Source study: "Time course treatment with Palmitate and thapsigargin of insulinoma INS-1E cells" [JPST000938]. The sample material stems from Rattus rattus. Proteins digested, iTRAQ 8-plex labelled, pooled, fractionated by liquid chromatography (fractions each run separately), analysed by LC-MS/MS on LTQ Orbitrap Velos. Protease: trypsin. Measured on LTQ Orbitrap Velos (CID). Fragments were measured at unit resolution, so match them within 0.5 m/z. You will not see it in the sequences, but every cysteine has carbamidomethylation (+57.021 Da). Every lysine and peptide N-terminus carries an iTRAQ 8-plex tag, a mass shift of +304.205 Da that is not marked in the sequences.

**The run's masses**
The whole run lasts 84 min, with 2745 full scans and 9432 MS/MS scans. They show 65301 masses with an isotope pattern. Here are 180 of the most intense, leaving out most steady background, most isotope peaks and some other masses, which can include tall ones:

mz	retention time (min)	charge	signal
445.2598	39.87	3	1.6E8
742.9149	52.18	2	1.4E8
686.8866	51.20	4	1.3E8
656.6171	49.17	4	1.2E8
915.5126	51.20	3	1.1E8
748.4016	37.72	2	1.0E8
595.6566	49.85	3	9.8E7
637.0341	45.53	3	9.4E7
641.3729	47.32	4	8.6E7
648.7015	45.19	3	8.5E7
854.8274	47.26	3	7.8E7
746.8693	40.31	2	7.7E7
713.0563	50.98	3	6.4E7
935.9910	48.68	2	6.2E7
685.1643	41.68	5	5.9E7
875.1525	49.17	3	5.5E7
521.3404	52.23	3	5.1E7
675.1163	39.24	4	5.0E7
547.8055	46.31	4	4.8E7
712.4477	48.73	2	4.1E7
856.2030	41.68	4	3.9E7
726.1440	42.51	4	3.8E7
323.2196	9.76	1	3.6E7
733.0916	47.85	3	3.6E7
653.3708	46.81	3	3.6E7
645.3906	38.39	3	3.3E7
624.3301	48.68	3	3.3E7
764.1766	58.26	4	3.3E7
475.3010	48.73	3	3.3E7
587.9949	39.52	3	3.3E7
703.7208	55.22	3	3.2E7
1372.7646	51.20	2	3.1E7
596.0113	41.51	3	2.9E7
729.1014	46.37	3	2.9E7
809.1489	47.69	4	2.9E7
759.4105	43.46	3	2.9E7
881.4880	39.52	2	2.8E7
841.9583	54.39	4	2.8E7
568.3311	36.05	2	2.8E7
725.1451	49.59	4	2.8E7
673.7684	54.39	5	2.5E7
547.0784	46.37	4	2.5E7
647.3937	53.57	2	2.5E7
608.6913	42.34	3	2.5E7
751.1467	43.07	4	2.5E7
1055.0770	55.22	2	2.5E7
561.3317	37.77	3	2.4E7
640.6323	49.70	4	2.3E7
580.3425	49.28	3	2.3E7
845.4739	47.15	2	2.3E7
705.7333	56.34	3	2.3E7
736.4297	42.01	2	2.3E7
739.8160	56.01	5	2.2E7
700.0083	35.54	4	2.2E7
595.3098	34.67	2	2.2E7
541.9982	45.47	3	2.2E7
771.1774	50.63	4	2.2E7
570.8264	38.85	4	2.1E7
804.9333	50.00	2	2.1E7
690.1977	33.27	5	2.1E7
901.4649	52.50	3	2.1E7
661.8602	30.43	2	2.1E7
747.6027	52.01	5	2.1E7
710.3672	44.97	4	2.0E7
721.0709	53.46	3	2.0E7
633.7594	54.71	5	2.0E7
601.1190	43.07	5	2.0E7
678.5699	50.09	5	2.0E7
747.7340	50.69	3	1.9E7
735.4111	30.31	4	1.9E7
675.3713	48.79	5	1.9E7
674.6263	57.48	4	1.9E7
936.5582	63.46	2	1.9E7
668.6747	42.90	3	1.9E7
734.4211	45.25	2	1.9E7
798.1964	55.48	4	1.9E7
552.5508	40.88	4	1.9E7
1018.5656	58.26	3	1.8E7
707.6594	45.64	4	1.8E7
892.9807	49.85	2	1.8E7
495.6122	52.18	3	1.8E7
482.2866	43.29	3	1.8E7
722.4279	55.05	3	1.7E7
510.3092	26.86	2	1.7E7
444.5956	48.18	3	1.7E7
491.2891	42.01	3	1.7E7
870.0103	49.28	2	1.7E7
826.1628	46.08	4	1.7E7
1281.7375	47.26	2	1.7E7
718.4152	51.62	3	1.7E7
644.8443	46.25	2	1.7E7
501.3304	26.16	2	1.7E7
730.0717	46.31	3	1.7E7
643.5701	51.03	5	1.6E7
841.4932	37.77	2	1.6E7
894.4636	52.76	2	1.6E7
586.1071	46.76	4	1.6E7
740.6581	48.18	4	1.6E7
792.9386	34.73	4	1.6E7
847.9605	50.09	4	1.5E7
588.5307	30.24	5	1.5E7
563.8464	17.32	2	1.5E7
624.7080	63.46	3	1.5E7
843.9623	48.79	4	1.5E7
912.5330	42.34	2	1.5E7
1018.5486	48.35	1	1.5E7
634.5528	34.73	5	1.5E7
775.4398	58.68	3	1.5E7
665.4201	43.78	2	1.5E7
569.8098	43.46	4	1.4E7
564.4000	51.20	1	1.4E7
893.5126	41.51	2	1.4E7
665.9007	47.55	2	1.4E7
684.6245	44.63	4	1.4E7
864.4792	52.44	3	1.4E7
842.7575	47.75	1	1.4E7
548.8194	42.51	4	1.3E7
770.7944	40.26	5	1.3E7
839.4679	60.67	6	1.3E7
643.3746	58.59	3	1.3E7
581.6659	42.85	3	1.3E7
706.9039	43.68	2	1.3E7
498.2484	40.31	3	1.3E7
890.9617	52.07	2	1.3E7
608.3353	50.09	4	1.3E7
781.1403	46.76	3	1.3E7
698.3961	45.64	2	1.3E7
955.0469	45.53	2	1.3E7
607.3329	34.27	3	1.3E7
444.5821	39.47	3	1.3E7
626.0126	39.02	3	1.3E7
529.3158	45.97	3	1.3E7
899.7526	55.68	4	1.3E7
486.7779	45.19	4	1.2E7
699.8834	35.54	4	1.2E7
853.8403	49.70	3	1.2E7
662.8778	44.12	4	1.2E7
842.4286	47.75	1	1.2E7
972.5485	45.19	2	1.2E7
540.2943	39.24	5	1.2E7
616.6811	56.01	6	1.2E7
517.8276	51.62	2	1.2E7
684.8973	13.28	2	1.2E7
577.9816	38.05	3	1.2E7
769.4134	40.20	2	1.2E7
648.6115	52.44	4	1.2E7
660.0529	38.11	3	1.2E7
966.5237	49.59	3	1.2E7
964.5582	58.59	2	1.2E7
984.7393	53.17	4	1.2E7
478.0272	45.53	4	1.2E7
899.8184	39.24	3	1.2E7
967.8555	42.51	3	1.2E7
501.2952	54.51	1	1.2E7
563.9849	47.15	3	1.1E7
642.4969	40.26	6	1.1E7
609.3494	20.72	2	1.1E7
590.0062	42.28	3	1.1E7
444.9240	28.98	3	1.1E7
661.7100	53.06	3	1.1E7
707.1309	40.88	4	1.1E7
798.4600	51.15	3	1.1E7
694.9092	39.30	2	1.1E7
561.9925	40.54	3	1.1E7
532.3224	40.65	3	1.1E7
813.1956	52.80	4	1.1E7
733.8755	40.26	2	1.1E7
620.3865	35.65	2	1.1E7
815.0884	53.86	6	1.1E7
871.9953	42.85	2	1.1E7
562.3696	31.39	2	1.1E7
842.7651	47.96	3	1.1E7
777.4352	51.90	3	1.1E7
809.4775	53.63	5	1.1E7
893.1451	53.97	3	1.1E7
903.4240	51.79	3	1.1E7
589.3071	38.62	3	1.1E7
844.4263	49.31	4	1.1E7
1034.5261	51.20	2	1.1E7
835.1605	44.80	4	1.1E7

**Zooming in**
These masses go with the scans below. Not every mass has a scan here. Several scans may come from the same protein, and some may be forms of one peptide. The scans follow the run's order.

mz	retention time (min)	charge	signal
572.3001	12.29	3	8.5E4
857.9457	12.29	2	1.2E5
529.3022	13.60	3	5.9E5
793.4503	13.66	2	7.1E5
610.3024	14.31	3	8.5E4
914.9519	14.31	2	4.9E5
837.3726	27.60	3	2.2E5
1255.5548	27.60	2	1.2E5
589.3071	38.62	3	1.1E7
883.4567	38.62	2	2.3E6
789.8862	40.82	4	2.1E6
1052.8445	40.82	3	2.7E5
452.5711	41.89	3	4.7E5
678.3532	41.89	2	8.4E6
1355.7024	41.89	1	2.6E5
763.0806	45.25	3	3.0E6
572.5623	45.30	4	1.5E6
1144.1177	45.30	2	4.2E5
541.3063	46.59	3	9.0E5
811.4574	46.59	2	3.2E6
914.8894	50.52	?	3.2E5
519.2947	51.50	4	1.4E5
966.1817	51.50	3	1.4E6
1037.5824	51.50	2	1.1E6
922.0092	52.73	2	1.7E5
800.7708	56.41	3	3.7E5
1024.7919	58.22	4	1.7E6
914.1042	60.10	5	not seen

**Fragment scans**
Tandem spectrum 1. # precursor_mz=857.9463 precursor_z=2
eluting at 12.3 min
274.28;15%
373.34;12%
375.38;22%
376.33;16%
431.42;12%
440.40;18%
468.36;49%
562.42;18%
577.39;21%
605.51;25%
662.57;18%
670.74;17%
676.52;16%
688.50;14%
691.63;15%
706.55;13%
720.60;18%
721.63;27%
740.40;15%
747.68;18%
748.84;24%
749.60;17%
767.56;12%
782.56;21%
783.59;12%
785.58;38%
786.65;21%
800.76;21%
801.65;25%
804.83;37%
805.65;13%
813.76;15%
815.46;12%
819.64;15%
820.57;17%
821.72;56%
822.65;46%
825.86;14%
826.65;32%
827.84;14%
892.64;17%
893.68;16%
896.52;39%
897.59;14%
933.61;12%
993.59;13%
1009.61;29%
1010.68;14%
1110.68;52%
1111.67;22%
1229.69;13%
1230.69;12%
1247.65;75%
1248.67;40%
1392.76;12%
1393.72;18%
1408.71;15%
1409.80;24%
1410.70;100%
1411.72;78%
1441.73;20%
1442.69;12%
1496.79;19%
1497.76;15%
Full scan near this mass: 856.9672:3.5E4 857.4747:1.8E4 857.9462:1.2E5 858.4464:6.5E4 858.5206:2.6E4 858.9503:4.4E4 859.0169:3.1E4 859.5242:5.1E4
Ranking: {"YHTINGHNAEVR": "99%"}
Assigned peaks:
m/z 1247.65: y11
m/z 1110.68: y10
m/z 468.36: b1
m/z 1248.67: y11 13C
m/z 896.52: y8
m/z 1009.61: y9
m/z 721.63: b10 2+
m/z 605.51: b2
m/z 1111.67: y10 13C
m/z 577.39: a2
m/z 782.56: y7
m/z 1441.73: b10
m/z 440.40: a1
m/z 274.28: y2
m/z 819.64: b4
m/z 1010.68: y9 13C
m/z 688.50: b3-H2O
m/z 897.59: y8 13C
m/z 706.55: b3
m/z 1229.69: y11-H2O
m/z 783.59: y7 13C
m/z 1442.69: b10 13C
m/z 933.61: b5

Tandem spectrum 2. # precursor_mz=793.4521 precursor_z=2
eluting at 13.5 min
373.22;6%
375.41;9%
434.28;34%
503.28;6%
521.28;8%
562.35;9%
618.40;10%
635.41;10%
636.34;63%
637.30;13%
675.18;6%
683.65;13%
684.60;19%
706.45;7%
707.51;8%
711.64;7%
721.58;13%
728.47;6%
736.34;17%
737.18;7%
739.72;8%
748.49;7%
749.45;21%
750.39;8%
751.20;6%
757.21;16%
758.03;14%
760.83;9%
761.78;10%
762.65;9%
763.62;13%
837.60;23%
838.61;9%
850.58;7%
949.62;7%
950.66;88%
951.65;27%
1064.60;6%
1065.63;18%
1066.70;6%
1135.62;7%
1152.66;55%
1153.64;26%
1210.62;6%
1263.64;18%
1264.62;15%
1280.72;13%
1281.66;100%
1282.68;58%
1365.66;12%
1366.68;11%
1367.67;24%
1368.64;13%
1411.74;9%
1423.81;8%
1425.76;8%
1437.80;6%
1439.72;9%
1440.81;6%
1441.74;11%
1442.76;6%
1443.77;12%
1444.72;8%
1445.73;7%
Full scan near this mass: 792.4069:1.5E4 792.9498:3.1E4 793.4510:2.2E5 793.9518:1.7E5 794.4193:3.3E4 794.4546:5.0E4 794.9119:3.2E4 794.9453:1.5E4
Ranking: {"ESDITKER": "99%"}
Assigned peaks:
m/z 950.66: y5
m/z 636.34: b3
m/z 1152.66: y7
m/z 434.28: b1
m/z 951.65: y5 13C
m/z 1153.64: y7 13C
m/z 837.60: y4
m/z 749.45: b4
m/z 1065.63: y6
m/z 736.34: y3
m/z 637.30: b3 13C
m/z 618.40: b3-H2O
m/z 1411.74: b7
m/z 838.61: y4 13C
m/z 521.28: b2
m/z 750.39: b4 13C
m/z 850.58: b5
m/z 706.45: b7 2+
m/z 1135.62: y7-NH3
m/z 737.18: y3 13C
m/z 1066.70: y6 13C
m/z 503.28: b2-H2O

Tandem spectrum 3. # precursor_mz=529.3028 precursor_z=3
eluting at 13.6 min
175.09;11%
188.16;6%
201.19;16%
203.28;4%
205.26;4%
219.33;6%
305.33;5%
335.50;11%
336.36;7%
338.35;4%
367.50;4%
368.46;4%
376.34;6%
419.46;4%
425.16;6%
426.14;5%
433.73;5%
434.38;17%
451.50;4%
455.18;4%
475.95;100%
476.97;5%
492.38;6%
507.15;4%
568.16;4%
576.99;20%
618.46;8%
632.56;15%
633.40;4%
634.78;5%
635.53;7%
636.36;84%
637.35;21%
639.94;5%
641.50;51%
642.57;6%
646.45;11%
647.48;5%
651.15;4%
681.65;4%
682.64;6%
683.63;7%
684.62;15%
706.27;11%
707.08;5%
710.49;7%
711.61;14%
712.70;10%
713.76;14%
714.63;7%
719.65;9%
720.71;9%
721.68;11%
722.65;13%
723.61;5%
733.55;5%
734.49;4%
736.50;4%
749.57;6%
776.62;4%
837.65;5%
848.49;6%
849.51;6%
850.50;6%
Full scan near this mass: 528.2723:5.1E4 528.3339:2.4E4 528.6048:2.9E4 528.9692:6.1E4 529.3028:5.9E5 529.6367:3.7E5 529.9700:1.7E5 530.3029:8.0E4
Same neutral mass as scan 2, at another charge and at about the same time. Recurring here: that scan's b1, b3, b4, b5, b7 2+, y3 and y4.
Ranking: {"ESDITKER": "99%"}
Assigned peaks:
m/z 475.95: y5 2+
m/z 636.36: b3
m/z 641.50: b6 2+
m/z 637.35: b3 13C
m/z 576.99: y7 2+
m/z 434.38: b1
m/z 706.27: b7 2+
m/z 175.09: y1
m/z 618.46: b3-H2O
m/z 850.50: b5
m/z 749.57: b4
m/z 837.65: y4
m/z 419.46: y4 2+
m/z 736.50: y3

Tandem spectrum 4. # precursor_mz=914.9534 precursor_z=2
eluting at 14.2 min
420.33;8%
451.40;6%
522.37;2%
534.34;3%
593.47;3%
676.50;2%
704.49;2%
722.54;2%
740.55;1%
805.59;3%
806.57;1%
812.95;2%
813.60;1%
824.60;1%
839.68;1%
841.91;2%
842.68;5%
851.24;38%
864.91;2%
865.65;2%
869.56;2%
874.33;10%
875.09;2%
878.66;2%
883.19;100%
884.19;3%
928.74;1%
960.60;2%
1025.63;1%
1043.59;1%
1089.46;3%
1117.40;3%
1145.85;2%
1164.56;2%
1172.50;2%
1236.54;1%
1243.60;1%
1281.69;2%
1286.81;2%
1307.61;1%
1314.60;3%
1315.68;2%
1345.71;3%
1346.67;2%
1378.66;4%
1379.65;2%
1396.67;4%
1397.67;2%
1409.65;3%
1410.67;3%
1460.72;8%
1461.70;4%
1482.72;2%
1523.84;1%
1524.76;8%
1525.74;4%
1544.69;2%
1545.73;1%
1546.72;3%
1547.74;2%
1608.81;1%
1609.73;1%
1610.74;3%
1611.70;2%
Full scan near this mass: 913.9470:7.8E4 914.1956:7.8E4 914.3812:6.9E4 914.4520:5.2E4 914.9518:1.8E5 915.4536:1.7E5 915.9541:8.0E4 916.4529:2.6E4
Ranking: {"DNSTM(ox)GYM(ox)AAK": "99%"}
Assigned peaks:
m/z 420.33: b1
m/z 451.40: y1
m/z 1378.66: b10
m/z 1409.65: y10
m/z 534.34: b2
m/z 1089.46: b7
m/z 1410.67: y10 13C
m/z 522.37: y2
m/z 1379.65: b10 13C
m/z 1307.61: b9
m/z 1236.54: b8

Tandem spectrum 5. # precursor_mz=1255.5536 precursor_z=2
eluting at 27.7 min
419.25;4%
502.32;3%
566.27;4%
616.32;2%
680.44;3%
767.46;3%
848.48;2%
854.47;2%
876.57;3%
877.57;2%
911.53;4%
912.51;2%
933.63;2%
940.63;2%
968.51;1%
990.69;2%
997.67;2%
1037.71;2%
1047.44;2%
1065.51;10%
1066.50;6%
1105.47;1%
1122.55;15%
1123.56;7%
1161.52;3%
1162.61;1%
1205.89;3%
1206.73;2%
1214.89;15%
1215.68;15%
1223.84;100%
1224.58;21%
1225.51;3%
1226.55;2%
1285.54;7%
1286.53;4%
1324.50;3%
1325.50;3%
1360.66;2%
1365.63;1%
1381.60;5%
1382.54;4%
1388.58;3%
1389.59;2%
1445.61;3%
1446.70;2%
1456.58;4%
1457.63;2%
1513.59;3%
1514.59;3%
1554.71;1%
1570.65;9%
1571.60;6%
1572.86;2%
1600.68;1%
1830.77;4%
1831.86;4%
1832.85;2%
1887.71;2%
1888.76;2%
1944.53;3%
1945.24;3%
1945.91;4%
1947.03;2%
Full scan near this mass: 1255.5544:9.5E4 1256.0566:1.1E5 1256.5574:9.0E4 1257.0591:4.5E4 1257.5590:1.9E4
Ranking: {"NM(ox)GGPYGGGNYGPGGSGGSGGYGGR": "99%"}
Assigned peaks:
m/z 1122.55: y14
m/z 1065.51: y13
m/z 1570.65: y19
m/z 1123.56: y14 13C
m/z 1285.54: y15
m/z 1571.60: y19 13C
m/z 1066.50: y13 13C
m/z 1381.60: y16-H2O
m/z 1830.77: y21
m/z 1456.58: y17
m/z 1286.53: y15 13C
m/z 1831.86: y21 13C
m/z 911.53: y11
m/z 419.25: b1
m/z 1225.51: b10
m/z 1388.58: b11
m/z 1513.59: y18
m/z 680.44: b4
m/z 1445.61: b12
m/z 767.46: y9
m/z 1514.59: y18 13C
m/z 1446.70: b12 13C
m/z 1360.66: a11
m/z 1226.55: b10 13C
m/z 1047.44: y13-H2O
m/z 854.47: y10
m/z 1389.59: b11 13C
m/z 1457.63: y17 13C
m/z 1105.47: y14-NH3

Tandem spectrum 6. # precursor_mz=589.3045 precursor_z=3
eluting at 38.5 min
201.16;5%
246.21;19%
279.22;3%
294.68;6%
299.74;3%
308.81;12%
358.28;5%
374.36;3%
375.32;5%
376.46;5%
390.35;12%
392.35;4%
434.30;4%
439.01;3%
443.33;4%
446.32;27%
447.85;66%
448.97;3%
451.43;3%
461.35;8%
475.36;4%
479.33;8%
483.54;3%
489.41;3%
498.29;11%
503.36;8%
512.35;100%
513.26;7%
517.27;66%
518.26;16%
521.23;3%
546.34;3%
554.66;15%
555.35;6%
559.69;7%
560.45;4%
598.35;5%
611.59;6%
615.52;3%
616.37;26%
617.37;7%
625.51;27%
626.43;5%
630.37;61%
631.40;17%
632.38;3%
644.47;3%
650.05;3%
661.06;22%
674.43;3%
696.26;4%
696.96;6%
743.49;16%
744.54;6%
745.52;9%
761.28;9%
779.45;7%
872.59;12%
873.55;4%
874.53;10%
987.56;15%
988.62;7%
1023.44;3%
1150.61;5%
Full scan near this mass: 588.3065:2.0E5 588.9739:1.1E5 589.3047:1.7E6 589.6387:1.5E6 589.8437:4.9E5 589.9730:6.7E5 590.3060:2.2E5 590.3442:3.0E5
Ranking: {"SSHYDELLAAEAR": "99%"}
Assigned peaks:
m/z 512.35: b6 2+
m/z 447.85: b5 2+
m/z 517.27: y5
m/z 630.37: y6
m/z 625.51: b8 2+
m/z 446.32: y4
m/z 616.37: b3
m/z 661.06: b9 2+
m/z 246.21: y2
m/z 631.40: y6 13C
m/z 743.49: y7
m/z 518.26: y5 13C
m/z 987.56: y9
m/z 872.59: y8
m/z 308.81: b3 2+
m/z 390.35: b4 2+
m/z 761.28: b11 2+
m/z 479.33: b2
m/z 461.35: b2-H2O
m/z 779.45: b4
m/z 988.62: y9 13C
m/z 617.37: b3 13C
m/z 744.54: y7 13C
m/z 1150.61: y10
m/z 598.35: b3-H2O
m/z 375.32: y3
m/z 358.28: y3-NH3
m/z 873.55: y8 13C
m/z 392.35: b1
m/z 1023.44: b6
m/z 644.47: y11 2+

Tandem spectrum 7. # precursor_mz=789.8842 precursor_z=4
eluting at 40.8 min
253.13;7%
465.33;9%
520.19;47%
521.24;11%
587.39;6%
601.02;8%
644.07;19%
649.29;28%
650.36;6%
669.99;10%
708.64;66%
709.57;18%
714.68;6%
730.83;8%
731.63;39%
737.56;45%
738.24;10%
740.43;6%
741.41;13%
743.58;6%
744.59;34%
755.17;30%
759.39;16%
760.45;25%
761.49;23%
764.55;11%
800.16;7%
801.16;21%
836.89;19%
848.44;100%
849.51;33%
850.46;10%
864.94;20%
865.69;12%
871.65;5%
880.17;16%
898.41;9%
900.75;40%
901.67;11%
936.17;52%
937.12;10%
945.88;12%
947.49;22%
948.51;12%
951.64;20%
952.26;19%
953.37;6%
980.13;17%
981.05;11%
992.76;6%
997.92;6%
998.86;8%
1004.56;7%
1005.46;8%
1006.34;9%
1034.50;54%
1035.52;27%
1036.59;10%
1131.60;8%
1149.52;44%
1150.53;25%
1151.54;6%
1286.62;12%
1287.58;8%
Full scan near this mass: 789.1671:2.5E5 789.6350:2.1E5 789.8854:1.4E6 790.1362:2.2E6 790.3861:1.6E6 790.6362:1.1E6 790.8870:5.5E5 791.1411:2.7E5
Ranking: {"CFEKNEAIQAAHDSVAQEGQCR": "99%"}
Assigned peaks:
m/z 848.44: y7
m/z 708.64: b13 3+
m/z 1034.50: y9
m/z 936.17: b11 2+
m/z 520.19: y4
m/z 737.56: b14 3+
m/z 1149.52: y10
m/z 900.75: b10 2+
m/z 744.59: b7 2+
m/z 849.51: y7 13C
m/z 649.29: y5
m/z 1035.52: y9 13C
m/z 1150.53: y10 13C
m/z 947.49: y8
m/z 801.16: b8 2+
m/z 864.94: b9 2+
m/z 836.89: b17 3+
m/z 644.07: y11 2+
m/z 759.39: y6-H2O
m/z 741.41: b3
m/z 948.51: y8 13C
m/z 1286.62: y11
m/z 521.24: y4 13C
m/z 898.41: y21 3+
m/z 465.33: b1
m/z 1287.58: y11 13C
m/z 1131.60: y10-H2O
m/z 1004.56: b12 2+
m/z 587.39: b4 2+
m/z 650.36: y5 13C
m/z 992.76: y18 2+

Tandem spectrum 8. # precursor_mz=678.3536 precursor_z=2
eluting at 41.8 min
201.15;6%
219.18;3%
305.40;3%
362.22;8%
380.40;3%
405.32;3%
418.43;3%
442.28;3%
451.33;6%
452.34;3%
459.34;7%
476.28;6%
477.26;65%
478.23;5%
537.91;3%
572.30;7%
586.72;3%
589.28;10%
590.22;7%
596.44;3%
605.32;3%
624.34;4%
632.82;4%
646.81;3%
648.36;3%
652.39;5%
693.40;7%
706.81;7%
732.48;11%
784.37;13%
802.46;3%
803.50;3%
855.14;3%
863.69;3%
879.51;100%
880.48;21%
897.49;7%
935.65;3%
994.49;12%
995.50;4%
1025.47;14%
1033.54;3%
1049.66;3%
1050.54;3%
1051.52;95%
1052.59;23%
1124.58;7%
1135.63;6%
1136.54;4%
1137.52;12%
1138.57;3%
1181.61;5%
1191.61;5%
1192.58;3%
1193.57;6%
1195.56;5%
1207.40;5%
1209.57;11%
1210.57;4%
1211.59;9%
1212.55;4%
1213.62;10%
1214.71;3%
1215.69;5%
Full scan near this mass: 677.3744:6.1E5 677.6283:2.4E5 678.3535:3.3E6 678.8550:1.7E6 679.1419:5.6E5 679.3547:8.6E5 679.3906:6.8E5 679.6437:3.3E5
Ranking: {"GDFCIQVGR": "99%"}
Assigned peaks:
m/z 879.51: y7
m/z 477.26: b2
m/z 880.48: y7 13C
m/z 1025.47: b6
m/z 784.37: b4
m/z 994.49: y8
m/z 732.48: y6
m/z 362.22: b1
m/z 572.30: y5
m/z 897.49: b5
m/z 1124.58: b7
m/z 1181.61: b8
m/z 478.23: b2 13C
m/z 624.34: b3
m/z 995.50: y8 13C
m/z 442.28: y4-NH3
m/z 596.44: a3

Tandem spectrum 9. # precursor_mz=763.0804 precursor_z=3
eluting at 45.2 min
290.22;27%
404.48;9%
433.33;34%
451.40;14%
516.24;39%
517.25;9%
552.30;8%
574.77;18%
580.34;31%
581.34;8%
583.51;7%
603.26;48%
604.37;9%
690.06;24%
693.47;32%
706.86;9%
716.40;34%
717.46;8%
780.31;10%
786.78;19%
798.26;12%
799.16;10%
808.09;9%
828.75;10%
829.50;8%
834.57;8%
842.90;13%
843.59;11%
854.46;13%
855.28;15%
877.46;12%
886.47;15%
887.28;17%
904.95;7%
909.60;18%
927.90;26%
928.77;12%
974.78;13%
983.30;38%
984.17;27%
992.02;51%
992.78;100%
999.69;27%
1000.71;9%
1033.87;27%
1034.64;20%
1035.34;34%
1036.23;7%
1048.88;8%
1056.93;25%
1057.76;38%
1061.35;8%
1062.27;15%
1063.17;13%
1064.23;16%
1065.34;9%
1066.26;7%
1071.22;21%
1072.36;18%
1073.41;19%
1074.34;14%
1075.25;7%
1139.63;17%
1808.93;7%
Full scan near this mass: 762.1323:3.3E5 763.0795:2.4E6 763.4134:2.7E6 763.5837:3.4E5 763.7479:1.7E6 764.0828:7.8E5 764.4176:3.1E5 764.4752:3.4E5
Ranking: {"QFLSETEKLSPEDR": "99%"}
Assigned peaks:
m/z 603.26: y5
m/z 516.24: y4
m/z 433.33: b1
m/z 716.40: y6
m/z 693.47: b3
m/z 580.34: b2
m/z 999.69: b12 2+
m/z 290.22: y2
m/z 927.90: y13 2+
m/z 1056.93: b13 2+
m/z 690.06: y9 2+
m/z 786.78: b8 2+
m/z 574.77: y7 2+
m/z 909.60: b5
m/z 1139.63: b7
m/z 886.47: b10 2+
m/z 854.46: y12 2+
m/z 842.90: b9 2+
m/z 798.26: y11 2+
m/z 877.46: b10-H2O 2+
m/z 604.37: y5 13C
m/z 517.25: y4 13C
m/z 581.34: b2 13C
m/z 552.30: a2
m/z 717.46: y6 13C
m/z 1048.88: b13-NH3 2+

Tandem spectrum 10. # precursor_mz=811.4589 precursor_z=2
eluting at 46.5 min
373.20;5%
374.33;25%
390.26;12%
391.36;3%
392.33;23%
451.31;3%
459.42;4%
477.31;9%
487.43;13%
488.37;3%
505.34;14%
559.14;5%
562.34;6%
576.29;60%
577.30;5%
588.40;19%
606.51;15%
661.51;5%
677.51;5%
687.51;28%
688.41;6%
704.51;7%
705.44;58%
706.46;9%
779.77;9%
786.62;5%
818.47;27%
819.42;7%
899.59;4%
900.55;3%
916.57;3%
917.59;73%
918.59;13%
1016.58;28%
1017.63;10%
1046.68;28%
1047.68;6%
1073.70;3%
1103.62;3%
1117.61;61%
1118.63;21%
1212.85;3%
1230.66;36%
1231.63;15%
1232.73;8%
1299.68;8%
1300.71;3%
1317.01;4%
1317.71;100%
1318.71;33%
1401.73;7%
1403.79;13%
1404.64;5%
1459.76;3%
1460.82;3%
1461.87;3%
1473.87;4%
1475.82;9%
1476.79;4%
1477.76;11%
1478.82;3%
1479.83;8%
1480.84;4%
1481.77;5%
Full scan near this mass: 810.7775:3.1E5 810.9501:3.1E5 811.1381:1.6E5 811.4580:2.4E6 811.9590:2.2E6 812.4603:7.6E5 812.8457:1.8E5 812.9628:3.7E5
Ranking: {"SITVVLEGENTR": "99%"}
Assigned peaks:
m/z 917.59: y8
m/z 1117.61: y10
m/z 576.29: y5
m/z 705.44: b4 or y6
m/z 1230.66: y11
m/z 687.51: b4-H2O
m/z 1016.58: y9
m/z 1046.68: b7
m/z 818.47: y7
m/z 392.33: b1
m/z 1118.63: y10 13C
m/z 588.40: b3-H2O
m/z 606.51: b3
m/z 1231.63: y11 13C
m/z 505.34: b2
m/z 487.43: b2-H2O
m/z 918.59: y8 13C
m/z 390.26: y3
m/z 1017.63: y9 13C
m/z 477.31: a2
m/z 819.42: y7 13C
m/z 1047.68: b7 13C
m/z 577.30: y5 13C
m/z 786.62: b5-H2O
m/z 373.20: y3-NH3
m/z 677.51: a4
m/z 459.42: y8 2+
m/z 1103.62: b8
m/z 391.36: y3 13C

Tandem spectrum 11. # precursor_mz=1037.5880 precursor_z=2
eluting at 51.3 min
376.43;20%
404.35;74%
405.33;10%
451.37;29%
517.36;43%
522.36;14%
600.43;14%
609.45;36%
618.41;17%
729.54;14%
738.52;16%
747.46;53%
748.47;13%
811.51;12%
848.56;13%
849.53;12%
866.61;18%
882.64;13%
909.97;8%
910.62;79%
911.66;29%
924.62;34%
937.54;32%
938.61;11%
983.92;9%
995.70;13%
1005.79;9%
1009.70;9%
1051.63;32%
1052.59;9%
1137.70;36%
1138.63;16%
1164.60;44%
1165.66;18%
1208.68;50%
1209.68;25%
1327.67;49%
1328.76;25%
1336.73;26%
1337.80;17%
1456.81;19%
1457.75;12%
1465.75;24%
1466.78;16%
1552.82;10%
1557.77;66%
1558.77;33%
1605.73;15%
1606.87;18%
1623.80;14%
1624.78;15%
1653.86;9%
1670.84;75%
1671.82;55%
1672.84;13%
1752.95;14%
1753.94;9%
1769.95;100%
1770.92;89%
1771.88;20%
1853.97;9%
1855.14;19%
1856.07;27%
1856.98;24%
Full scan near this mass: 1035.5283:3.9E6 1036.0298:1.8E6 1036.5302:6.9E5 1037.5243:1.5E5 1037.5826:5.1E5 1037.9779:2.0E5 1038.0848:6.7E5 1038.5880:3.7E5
Ranking: {"VITEYLNAQESAK": "99%"}
Assigned peaks:
m/z 910.62: b5
m/z 1670.84: y12
m/z 404.35: b1
m/z 1557.77: y11
m/z 1671.82: y12 13C
m/z 747.46: b4
m/z 1208.68: b8
m/z 1327.67: y9
m/z 1164.60: y8
m/z 517.36: b2
m/z 1137.70: b7
m/z 609.45: y3
m/z 1558.77: y11 13C
m/z 937.54: y6
m/z 1051.63: y7
m/z 451.37: y1
m/z 911.66: b5 13C
m/z 1336.73: b9
m/z 1328.76: y9 13C
m/z 1209.68: b8 13C
m/z 1465.75: b10
m/z 376.43: a1
m/z 1456.81: y10
m/z 866.61: y5
m/z 1165.66: y8 13C
m/z 1606.87: b12-NH3
m/z 618.41: b3
m/z 1337.80: b9 13C
m/z 1138.63: b7 13C
m/z 738.52: y4
m/z 1466.78: b10 13C
m/z 1624.78: b12 13C
m/z 1605.73: b12-H2O
m/z 729.54: b4-H2O
m/z 1623.80: b12
m/z 600.43: b3-H2O
m/z 522.36: y2
m/z 882.64: a5
m/z 848.56: y5-H2O
m/z 748.47: b4 13C
m/z 1457.75: y10 13C
m/z 938.61: y6 13C
m/z 1552.82: b11
m/z 405.33: b1 13C
m/z 1653.86: y12-NH3
m/z 1052.59: y7 13C

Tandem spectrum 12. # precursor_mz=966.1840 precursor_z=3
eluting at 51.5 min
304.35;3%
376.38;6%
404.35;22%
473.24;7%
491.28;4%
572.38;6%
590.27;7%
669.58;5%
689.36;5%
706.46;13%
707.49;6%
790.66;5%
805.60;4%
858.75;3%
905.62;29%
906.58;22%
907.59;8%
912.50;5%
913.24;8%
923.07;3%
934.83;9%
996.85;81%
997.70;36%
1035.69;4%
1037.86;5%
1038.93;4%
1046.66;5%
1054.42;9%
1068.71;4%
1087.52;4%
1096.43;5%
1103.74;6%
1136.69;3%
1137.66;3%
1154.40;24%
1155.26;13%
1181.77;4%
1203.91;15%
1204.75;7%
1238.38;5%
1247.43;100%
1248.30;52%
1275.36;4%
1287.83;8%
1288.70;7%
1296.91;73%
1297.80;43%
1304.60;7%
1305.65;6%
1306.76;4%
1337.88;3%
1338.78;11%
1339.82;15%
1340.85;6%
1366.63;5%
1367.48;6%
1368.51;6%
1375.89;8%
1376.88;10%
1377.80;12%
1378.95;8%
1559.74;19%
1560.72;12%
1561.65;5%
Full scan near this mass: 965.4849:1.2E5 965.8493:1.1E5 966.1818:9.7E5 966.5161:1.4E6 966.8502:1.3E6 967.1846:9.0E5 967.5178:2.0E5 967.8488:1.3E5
Ranking: {"VSVTVDYIRPASPATETVPAFSER": "99%"}
Assigned peaks:
m/z 1247.43: y23 2+
m/z 996.85: y18 2+
m/z 1296.91: b22 2+
m/z 905.62: b6
m/z 1154.40: y21 2+
m/z 906.58: y8
m/z 404.35: b1
m/z 1559.74: y15
m/z 1203.91: y22 2+
m/z 706.46: y6
m/z 1560.72: y15 13C
m/z 1054.42: y19 2+
m/z 907.59: y8 13C
m/z 1304.60: y12
m/z 1305.65: y12 13C
m/z 707.49: y6 13C
m/z 376.38: a1
m/z 1103.74: y20 2+
m/z 669.58: b9 2+
m/z 1046.66: b17 2+
m/z 689.36: y6-NH3
m/z 790.66: b5
m/z 1068.71: b7
m/z 1181.77: b8
m/z 491.28: b2
m/z 805.60: y7
m/z 1035.69: y9
m/z 304.35: y2
m/z 1136.69: y10
m/z 858.75: y16 2+
m/z 1337.88: b9

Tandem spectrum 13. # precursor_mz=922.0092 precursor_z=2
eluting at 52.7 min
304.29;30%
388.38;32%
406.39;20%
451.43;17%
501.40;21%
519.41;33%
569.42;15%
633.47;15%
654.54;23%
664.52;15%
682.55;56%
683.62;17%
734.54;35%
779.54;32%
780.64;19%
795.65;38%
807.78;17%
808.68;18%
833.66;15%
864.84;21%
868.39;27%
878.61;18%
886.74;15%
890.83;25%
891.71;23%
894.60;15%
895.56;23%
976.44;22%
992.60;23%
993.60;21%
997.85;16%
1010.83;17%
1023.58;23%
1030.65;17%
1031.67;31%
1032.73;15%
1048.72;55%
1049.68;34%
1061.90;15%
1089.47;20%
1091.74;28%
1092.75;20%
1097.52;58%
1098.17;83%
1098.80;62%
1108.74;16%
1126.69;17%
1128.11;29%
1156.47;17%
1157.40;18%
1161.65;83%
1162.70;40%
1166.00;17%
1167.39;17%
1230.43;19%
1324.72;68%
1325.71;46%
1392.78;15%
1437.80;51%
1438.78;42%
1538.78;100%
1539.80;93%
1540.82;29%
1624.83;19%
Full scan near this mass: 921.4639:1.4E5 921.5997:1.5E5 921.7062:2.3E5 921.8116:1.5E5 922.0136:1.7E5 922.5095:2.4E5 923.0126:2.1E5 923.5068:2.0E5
Ranking: {"TLYLQSVTSIEER": "99%"}
Assigned peaks:
m/z 1161.65: y10
m/z 1324.72: y11
m/z 682.55: b3
m/z 1048.72: y9
m/z 1437.80: y12
m/z 1325.71: y11 13C
m/z 1438.78: y12 13C
m/z 1162.70: y10 13C
m/z 795.65: b4
m/z 734.54: y6
m/z 1049.68: y9 13C
m/z 519.41: b2
m/z 304.29: y2
m/z 1091.74: b7-H2O
m/z 654.54: a3
m/z 895.56: a5
m/z 992.60: b6-H2O
m/z 501.40: b2-H2O
m/z 406.39: b1
m/z 1030.65: y9-H2O
m/z 1010.83: b6
m/z 683.62: b3 13C
m/z 664.52: b3-H2O
m/z 633.47: y5
m/z 833.66: y7
m/z 1392.78: b10-H2O

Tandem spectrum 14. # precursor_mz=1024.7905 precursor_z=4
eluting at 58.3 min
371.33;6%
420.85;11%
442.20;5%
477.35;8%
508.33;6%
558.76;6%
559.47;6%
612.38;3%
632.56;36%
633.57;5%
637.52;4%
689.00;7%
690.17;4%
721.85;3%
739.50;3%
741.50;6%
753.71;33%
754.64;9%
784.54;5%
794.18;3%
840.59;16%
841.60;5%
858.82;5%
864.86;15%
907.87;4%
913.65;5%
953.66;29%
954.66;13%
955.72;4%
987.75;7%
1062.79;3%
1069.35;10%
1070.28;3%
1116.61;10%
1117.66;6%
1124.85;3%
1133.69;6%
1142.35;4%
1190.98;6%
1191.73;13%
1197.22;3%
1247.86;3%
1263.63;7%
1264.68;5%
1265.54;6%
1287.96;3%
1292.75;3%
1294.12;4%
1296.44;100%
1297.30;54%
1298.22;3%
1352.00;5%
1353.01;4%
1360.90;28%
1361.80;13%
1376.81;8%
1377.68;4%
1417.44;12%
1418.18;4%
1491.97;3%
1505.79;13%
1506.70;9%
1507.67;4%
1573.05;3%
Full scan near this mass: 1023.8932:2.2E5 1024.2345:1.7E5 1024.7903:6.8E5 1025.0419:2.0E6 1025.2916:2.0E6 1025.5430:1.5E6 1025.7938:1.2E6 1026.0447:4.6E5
Ranking: {"HGLEVIYM(ox)IEPIDEYCVQQLKEFEGK": "99%"}
Assigned peaks:
m/z 1296.44: y16 2+
m/z 632.56: b8 2+
m/z 753.71: b10 2+
m/z 953.66: b6
m/z 1360.90: y17 2+
m/z 840.59: b5
m/z 864.86: y16 3+
m/z 1505.79: b10
m/z 954.66: b6 13C
m/z 1191.73: b17 2+
m/z 1417.44: y18 2+
m/z 420.85: b5 2+
m/z 1116.61: b7
m/z 1069.35: y12 2+
m/z 1506.70: b10 13C
m/z 1376.81: b9
m/z 477.35: b6 2+
m/z 689.00: b9 2+
m/z 1263.63: b8
m/z 508.33: y2
m/z 741.50: b4
m/z 1117.66: b7 13C
m/z 371.33: b4 2+
m/z 841.60: b5 13C
m/z 1264.68: b8 13C
m/z 784.54: y4
m/z 442.20: b1
m/z 637.52: y3
m/z 1377.68: b9 13C
m/z 612.38: b3
m/z 1247.86: y15 2+

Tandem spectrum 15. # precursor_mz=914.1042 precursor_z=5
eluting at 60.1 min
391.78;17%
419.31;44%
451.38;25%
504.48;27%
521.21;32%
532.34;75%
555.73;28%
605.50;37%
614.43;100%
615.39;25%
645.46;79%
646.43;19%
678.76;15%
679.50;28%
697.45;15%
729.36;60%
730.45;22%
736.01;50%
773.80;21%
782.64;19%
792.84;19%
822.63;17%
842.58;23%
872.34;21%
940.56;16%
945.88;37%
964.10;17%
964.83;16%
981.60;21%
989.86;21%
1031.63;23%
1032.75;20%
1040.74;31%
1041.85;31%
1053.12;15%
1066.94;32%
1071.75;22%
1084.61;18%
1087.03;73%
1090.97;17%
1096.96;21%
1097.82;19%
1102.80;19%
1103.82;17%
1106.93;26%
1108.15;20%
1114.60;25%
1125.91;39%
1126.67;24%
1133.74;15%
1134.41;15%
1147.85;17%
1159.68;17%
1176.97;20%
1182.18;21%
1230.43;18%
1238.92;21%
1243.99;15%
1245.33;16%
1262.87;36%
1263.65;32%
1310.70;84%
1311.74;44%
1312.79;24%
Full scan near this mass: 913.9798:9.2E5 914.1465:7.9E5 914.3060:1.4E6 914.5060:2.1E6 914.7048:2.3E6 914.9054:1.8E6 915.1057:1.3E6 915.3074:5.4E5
Ranking: {"NIIHGSDSVESAEKEIGLWFKPEELIDYK picked at isotope +3": "98%"}
Assigned peaks:
m/z 614.43: y2
m/z 1310.70: y8
m/z 645.46: b3
m/z 532.34: b2
m/z 729.36: y3
m/z 736.01: b15 3+
m/z 419.31: b1
m/z 1311.74: y8 13C
m/z 945.88: y10 2+
m/z 521.21: b7 2+
m/z 504.48: a2
m/z 615.39: y2 13C
m/z 451.38: y1
m/z 842.58: y4
m/z 730.45: y3 13C
m/z 773.80: b16 3+
m/z 782.64: b4
m/z 646.43: b3 13C
m/z 1084.61: y6
m/z 391.78: b4 2+
m/z 1159.68: b16 2+
m/z 822.63: b13 2+

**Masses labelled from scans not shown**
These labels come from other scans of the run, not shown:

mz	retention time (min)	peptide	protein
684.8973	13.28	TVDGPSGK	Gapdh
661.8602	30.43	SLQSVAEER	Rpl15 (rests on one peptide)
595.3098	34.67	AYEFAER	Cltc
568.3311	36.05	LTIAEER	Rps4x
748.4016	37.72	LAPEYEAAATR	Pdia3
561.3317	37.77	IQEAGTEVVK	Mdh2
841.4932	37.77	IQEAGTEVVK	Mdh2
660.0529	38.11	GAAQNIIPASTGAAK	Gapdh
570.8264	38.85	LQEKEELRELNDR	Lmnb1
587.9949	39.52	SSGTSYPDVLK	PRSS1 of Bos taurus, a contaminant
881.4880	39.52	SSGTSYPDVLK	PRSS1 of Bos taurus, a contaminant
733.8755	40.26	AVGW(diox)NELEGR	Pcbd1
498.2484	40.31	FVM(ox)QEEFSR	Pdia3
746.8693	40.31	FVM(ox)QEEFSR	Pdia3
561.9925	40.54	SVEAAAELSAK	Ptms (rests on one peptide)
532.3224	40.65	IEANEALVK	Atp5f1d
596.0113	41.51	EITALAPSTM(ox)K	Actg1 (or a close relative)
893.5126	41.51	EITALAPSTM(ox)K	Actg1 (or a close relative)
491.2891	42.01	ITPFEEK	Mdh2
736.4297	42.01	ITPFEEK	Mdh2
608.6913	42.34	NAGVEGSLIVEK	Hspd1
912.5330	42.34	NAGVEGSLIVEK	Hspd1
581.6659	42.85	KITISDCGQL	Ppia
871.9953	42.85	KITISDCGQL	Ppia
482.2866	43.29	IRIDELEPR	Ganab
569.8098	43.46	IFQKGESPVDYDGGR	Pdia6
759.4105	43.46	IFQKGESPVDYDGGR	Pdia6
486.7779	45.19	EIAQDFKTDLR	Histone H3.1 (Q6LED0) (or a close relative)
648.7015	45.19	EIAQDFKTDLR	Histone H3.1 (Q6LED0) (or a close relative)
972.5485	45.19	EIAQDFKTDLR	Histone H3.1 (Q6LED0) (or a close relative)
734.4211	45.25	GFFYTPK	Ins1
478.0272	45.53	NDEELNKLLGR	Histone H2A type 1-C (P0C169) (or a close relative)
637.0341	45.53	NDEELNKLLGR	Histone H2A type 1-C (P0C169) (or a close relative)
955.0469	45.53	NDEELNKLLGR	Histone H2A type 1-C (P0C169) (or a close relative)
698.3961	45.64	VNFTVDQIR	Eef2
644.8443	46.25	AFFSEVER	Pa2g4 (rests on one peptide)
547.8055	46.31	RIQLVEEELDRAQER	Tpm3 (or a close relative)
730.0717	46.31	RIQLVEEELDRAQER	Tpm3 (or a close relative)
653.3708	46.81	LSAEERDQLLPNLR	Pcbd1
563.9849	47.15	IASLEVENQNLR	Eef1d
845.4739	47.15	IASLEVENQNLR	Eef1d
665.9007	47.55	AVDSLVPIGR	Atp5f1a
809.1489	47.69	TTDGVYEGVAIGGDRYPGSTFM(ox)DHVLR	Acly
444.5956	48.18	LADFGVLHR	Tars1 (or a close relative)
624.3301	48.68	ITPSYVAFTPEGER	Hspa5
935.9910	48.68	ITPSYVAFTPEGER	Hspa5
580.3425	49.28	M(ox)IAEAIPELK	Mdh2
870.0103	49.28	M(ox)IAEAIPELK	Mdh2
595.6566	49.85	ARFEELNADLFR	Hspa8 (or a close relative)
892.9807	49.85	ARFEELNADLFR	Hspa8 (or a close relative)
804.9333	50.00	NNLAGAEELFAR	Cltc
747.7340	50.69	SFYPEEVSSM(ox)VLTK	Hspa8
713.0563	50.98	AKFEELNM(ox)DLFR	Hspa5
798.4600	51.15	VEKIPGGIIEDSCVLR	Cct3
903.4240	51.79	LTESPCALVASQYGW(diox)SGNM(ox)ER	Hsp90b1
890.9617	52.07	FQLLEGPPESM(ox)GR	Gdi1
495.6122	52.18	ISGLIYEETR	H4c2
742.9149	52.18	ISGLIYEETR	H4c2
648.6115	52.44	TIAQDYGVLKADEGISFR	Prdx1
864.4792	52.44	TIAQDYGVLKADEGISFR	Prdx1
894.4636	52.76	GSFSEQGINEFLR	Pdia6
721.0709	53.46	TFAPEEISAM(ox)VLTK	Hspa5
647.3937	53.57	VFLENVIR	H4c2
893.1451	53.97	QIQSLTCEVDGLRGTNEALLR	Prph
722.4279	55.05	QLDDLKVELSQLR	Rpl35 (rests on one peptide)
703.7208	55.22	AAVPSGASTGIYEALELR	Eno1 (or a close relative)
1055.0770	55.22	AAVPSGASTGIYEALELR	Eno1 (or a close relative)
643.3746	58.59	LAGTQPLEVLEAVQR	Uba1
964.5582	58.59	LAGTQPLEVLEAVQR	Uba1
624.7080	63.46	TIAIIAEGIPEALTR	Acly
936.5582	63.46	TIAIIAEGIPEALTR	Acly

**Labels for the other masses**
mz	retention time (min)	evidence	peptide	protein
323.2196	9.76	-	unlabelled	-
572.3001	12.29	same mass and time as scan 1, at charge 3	YHTINGHNAEVR	Hnrnpa2b1
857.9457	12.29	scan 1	YHTINGHNAEVR	Hnrnpa2b1
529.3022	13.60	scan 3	ESDITKER	Tcp1
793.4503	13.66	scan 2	ESDITKER	Tcp1
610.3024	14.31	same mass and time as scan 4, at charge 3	DNSTM(ox)GYM(ox)AAK	Hsp90aa1
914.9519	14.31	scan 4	DNSTM(ox)GYM(ox)AAK	Hsp90aa1
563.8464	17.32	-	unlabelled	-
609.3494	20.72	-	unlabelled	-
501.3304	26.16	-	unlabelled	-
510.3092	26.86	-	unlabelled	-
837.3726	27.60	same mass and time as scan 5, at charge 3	NM(ox)GGPYGGGNYGPGGSGGSGGYGGR	Hnrnpa2b1
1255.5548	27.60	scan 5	NM(ox)GGPYGGGNYGPGGSGGSGGYGGR	Hnrnpa2b1
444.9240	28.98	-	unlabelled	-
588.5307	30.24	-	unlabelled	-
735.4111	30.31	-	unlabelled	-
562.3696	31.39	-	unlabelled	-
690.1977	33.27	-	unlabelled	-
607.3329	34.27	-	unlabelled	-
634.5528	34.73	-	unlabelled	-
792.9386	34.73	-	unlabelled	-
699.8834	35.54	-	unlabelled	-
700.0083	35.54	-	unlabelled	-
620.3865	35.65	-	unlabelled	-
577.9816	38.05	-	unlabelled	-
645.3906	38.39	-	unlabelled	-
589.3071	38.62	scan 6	SSHYDELLAAEAR	Snd1
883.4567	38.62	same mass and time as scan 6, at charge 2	SSHYDELLAAEAR	Snd1
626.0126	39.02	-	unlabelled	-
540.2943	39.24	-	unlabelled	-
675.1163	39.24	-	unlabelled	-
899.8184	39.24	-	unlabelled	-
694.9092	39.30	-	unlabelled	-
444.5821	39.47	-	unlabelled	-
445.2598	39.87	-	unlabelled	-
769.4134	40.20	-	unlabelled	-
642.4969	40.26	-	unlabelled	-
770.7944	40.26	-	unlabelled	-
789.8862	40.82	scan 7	CFEKNEAIQAAHDSVAQEGQCR	Uchl1
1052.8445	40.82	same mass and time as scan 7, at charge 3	CFEKNEAIQAAHDSVAQEGQCR	Uchl1
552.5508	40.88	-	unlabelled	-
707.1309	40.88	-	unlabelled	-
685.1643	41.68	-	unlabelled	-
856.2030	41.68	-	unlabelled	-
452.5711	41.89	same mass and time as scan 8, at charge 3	GDFCIQVGR	Nme2 (or a close relative)
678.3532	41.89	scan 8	GDFCIQVGR	Nme2 (or a close relative)
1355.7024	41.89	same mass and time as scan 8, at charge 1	GDFCIQVGR	Nme2 (or a close relative)
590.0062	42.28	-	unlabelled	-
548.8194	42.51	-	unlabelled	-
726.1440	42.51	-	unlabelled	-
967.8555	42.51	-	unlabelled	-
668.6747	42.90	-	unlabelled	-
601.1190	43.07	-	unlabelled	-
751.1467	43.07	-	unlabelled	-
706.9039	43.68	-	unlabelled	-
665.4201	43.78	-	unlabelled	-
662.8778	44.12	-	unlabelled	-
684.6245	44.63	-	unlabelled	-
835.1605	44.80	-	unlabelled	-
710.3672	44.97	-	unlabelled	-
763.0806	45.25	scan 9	QFLSETEKLSPEDR	Uchl1
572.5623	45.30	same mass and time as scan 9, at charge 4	QFLSETEKLSPEDR	Uchl1
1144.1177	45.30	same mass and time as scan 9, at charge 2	QFLSETEKLSPEDR	Uchl1
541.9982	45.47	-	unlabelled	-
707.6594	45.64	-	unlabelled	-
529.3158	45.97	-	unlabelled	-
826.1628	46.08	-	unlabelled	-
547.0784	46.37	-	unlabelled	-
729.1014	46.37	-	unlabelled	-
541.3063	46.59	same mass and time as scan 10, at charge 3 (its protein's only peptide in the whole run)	SITVVLEGENTR	Mcm7 (rests on one peptide)
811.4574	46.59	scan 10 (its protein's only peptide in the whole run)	SITVVLEGENTR	Mcm7 (rests on one peptide)
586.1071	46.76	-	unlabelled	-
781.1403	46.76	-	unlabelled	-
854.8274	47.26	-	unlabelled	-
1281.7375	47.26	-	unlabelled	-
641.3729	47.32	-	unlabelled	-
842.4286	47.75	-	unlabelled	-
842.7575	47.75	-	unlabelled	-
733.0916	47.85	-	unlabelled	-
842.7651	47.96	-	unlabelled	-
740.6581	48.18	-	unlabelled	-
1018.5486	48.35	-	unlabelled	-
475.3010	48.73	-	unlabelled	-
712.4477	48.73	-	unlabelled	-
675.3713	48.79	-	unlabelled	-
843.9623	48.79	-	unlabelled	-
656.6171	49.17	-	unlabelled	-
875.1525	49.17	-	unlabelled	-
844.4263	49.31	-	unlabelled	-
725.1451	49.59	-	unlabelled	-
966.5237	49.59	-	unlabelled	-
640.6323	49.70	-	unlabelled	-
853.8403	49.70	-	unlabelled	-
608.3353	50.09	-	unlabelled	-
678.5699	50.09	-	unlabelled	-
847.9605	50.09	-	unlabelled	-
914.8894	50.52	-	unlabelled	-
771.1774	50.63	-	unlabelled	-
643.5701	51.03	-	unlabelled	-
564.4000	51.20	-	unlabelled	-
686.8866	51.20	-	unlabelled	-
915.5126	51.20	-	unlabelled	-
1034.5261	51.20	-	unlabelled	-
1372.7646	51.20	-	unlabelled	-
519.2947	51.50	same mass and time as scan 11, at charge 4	VITEYLNAQESAK	Snd1
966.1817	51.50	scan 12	VSVTVDYIRPASPATETVPAFSER	Snd1
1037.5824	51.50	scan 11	VITEYLNAQESAK	Snd1
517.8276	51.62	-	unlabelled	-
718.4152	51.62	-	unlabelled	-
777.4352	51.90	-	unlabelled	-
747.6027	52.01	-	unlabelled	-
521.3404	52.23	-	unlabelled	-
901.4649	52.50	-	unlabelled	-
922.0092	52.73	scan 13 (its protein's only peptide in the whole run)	TLYLQSVTSIEER	Uba3 (rests on one peptide)
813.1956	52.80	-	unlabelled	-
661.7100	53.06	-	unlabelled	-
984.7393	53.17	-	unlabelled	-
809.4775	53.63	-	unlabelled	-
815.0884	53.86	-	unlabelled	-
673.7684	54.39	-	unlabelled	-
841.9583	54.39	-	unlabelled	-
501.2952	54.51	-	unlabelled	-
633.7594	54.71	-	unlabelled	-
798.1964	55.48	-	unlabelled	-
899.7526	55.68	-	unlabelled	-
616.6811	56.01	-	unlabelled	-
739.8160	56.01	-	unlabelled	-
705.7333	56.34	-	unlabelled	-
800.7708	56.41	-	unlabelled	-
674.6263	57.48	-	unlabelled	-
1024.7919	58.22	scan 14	HGLEVIYM(ox)IEPIDEYCVQQLKEFEGK	Hsp90aa1
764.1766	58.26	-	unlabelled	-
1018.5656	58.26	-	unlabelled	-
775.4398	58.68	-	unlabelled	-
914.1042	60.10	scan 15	NIIHGSDSVESAEKEIGLWFKPEELIDYK picked at isotope +3	Nme2
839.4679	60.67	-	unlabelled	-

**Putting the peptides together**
- Scans 1 and 5: 2 peptides of Heterogeneous nuclear ribonucleoproteins A2/B1 (Hnrnpa2b1, A7VJC2, Rattus norvegicus). These scans cover residues 174-185 and 326-350 of its 353 residues.
- Scans 4 and 14: 2 peptides of Heat shock protein HSP 90-alpha (Hsp90aa1, P82995, Rattus norvegicus). These scans cover residues 515-540 and 622-632 of its 733 residues.
- Scans 6, 11 and 12: 3 peptides of Staphylococcal nuclease domain-containing protein 1 (Snd1, Q66X93, Rattus norvegicus). These scans cover residues 414-437, 472-484 and 873-885 of its 909 residues.
- Scans 7 and 9: 2 peptides of Ubiquitin carboxyl-terminal hydrolase isozyme L1 (Uchl1, Q00981, Rattus norvegicus). These scans cover residues 116-129 and 132-153 of its 223 residues.
- Scans 8 and 15: 2 peptides of Nucleoside diphosphate kinase B (Nme2, P19804, Rattus norvegicus). These scans cover residues 106-143 of its 152 residues. 1 of the peptides could also come from a close relative.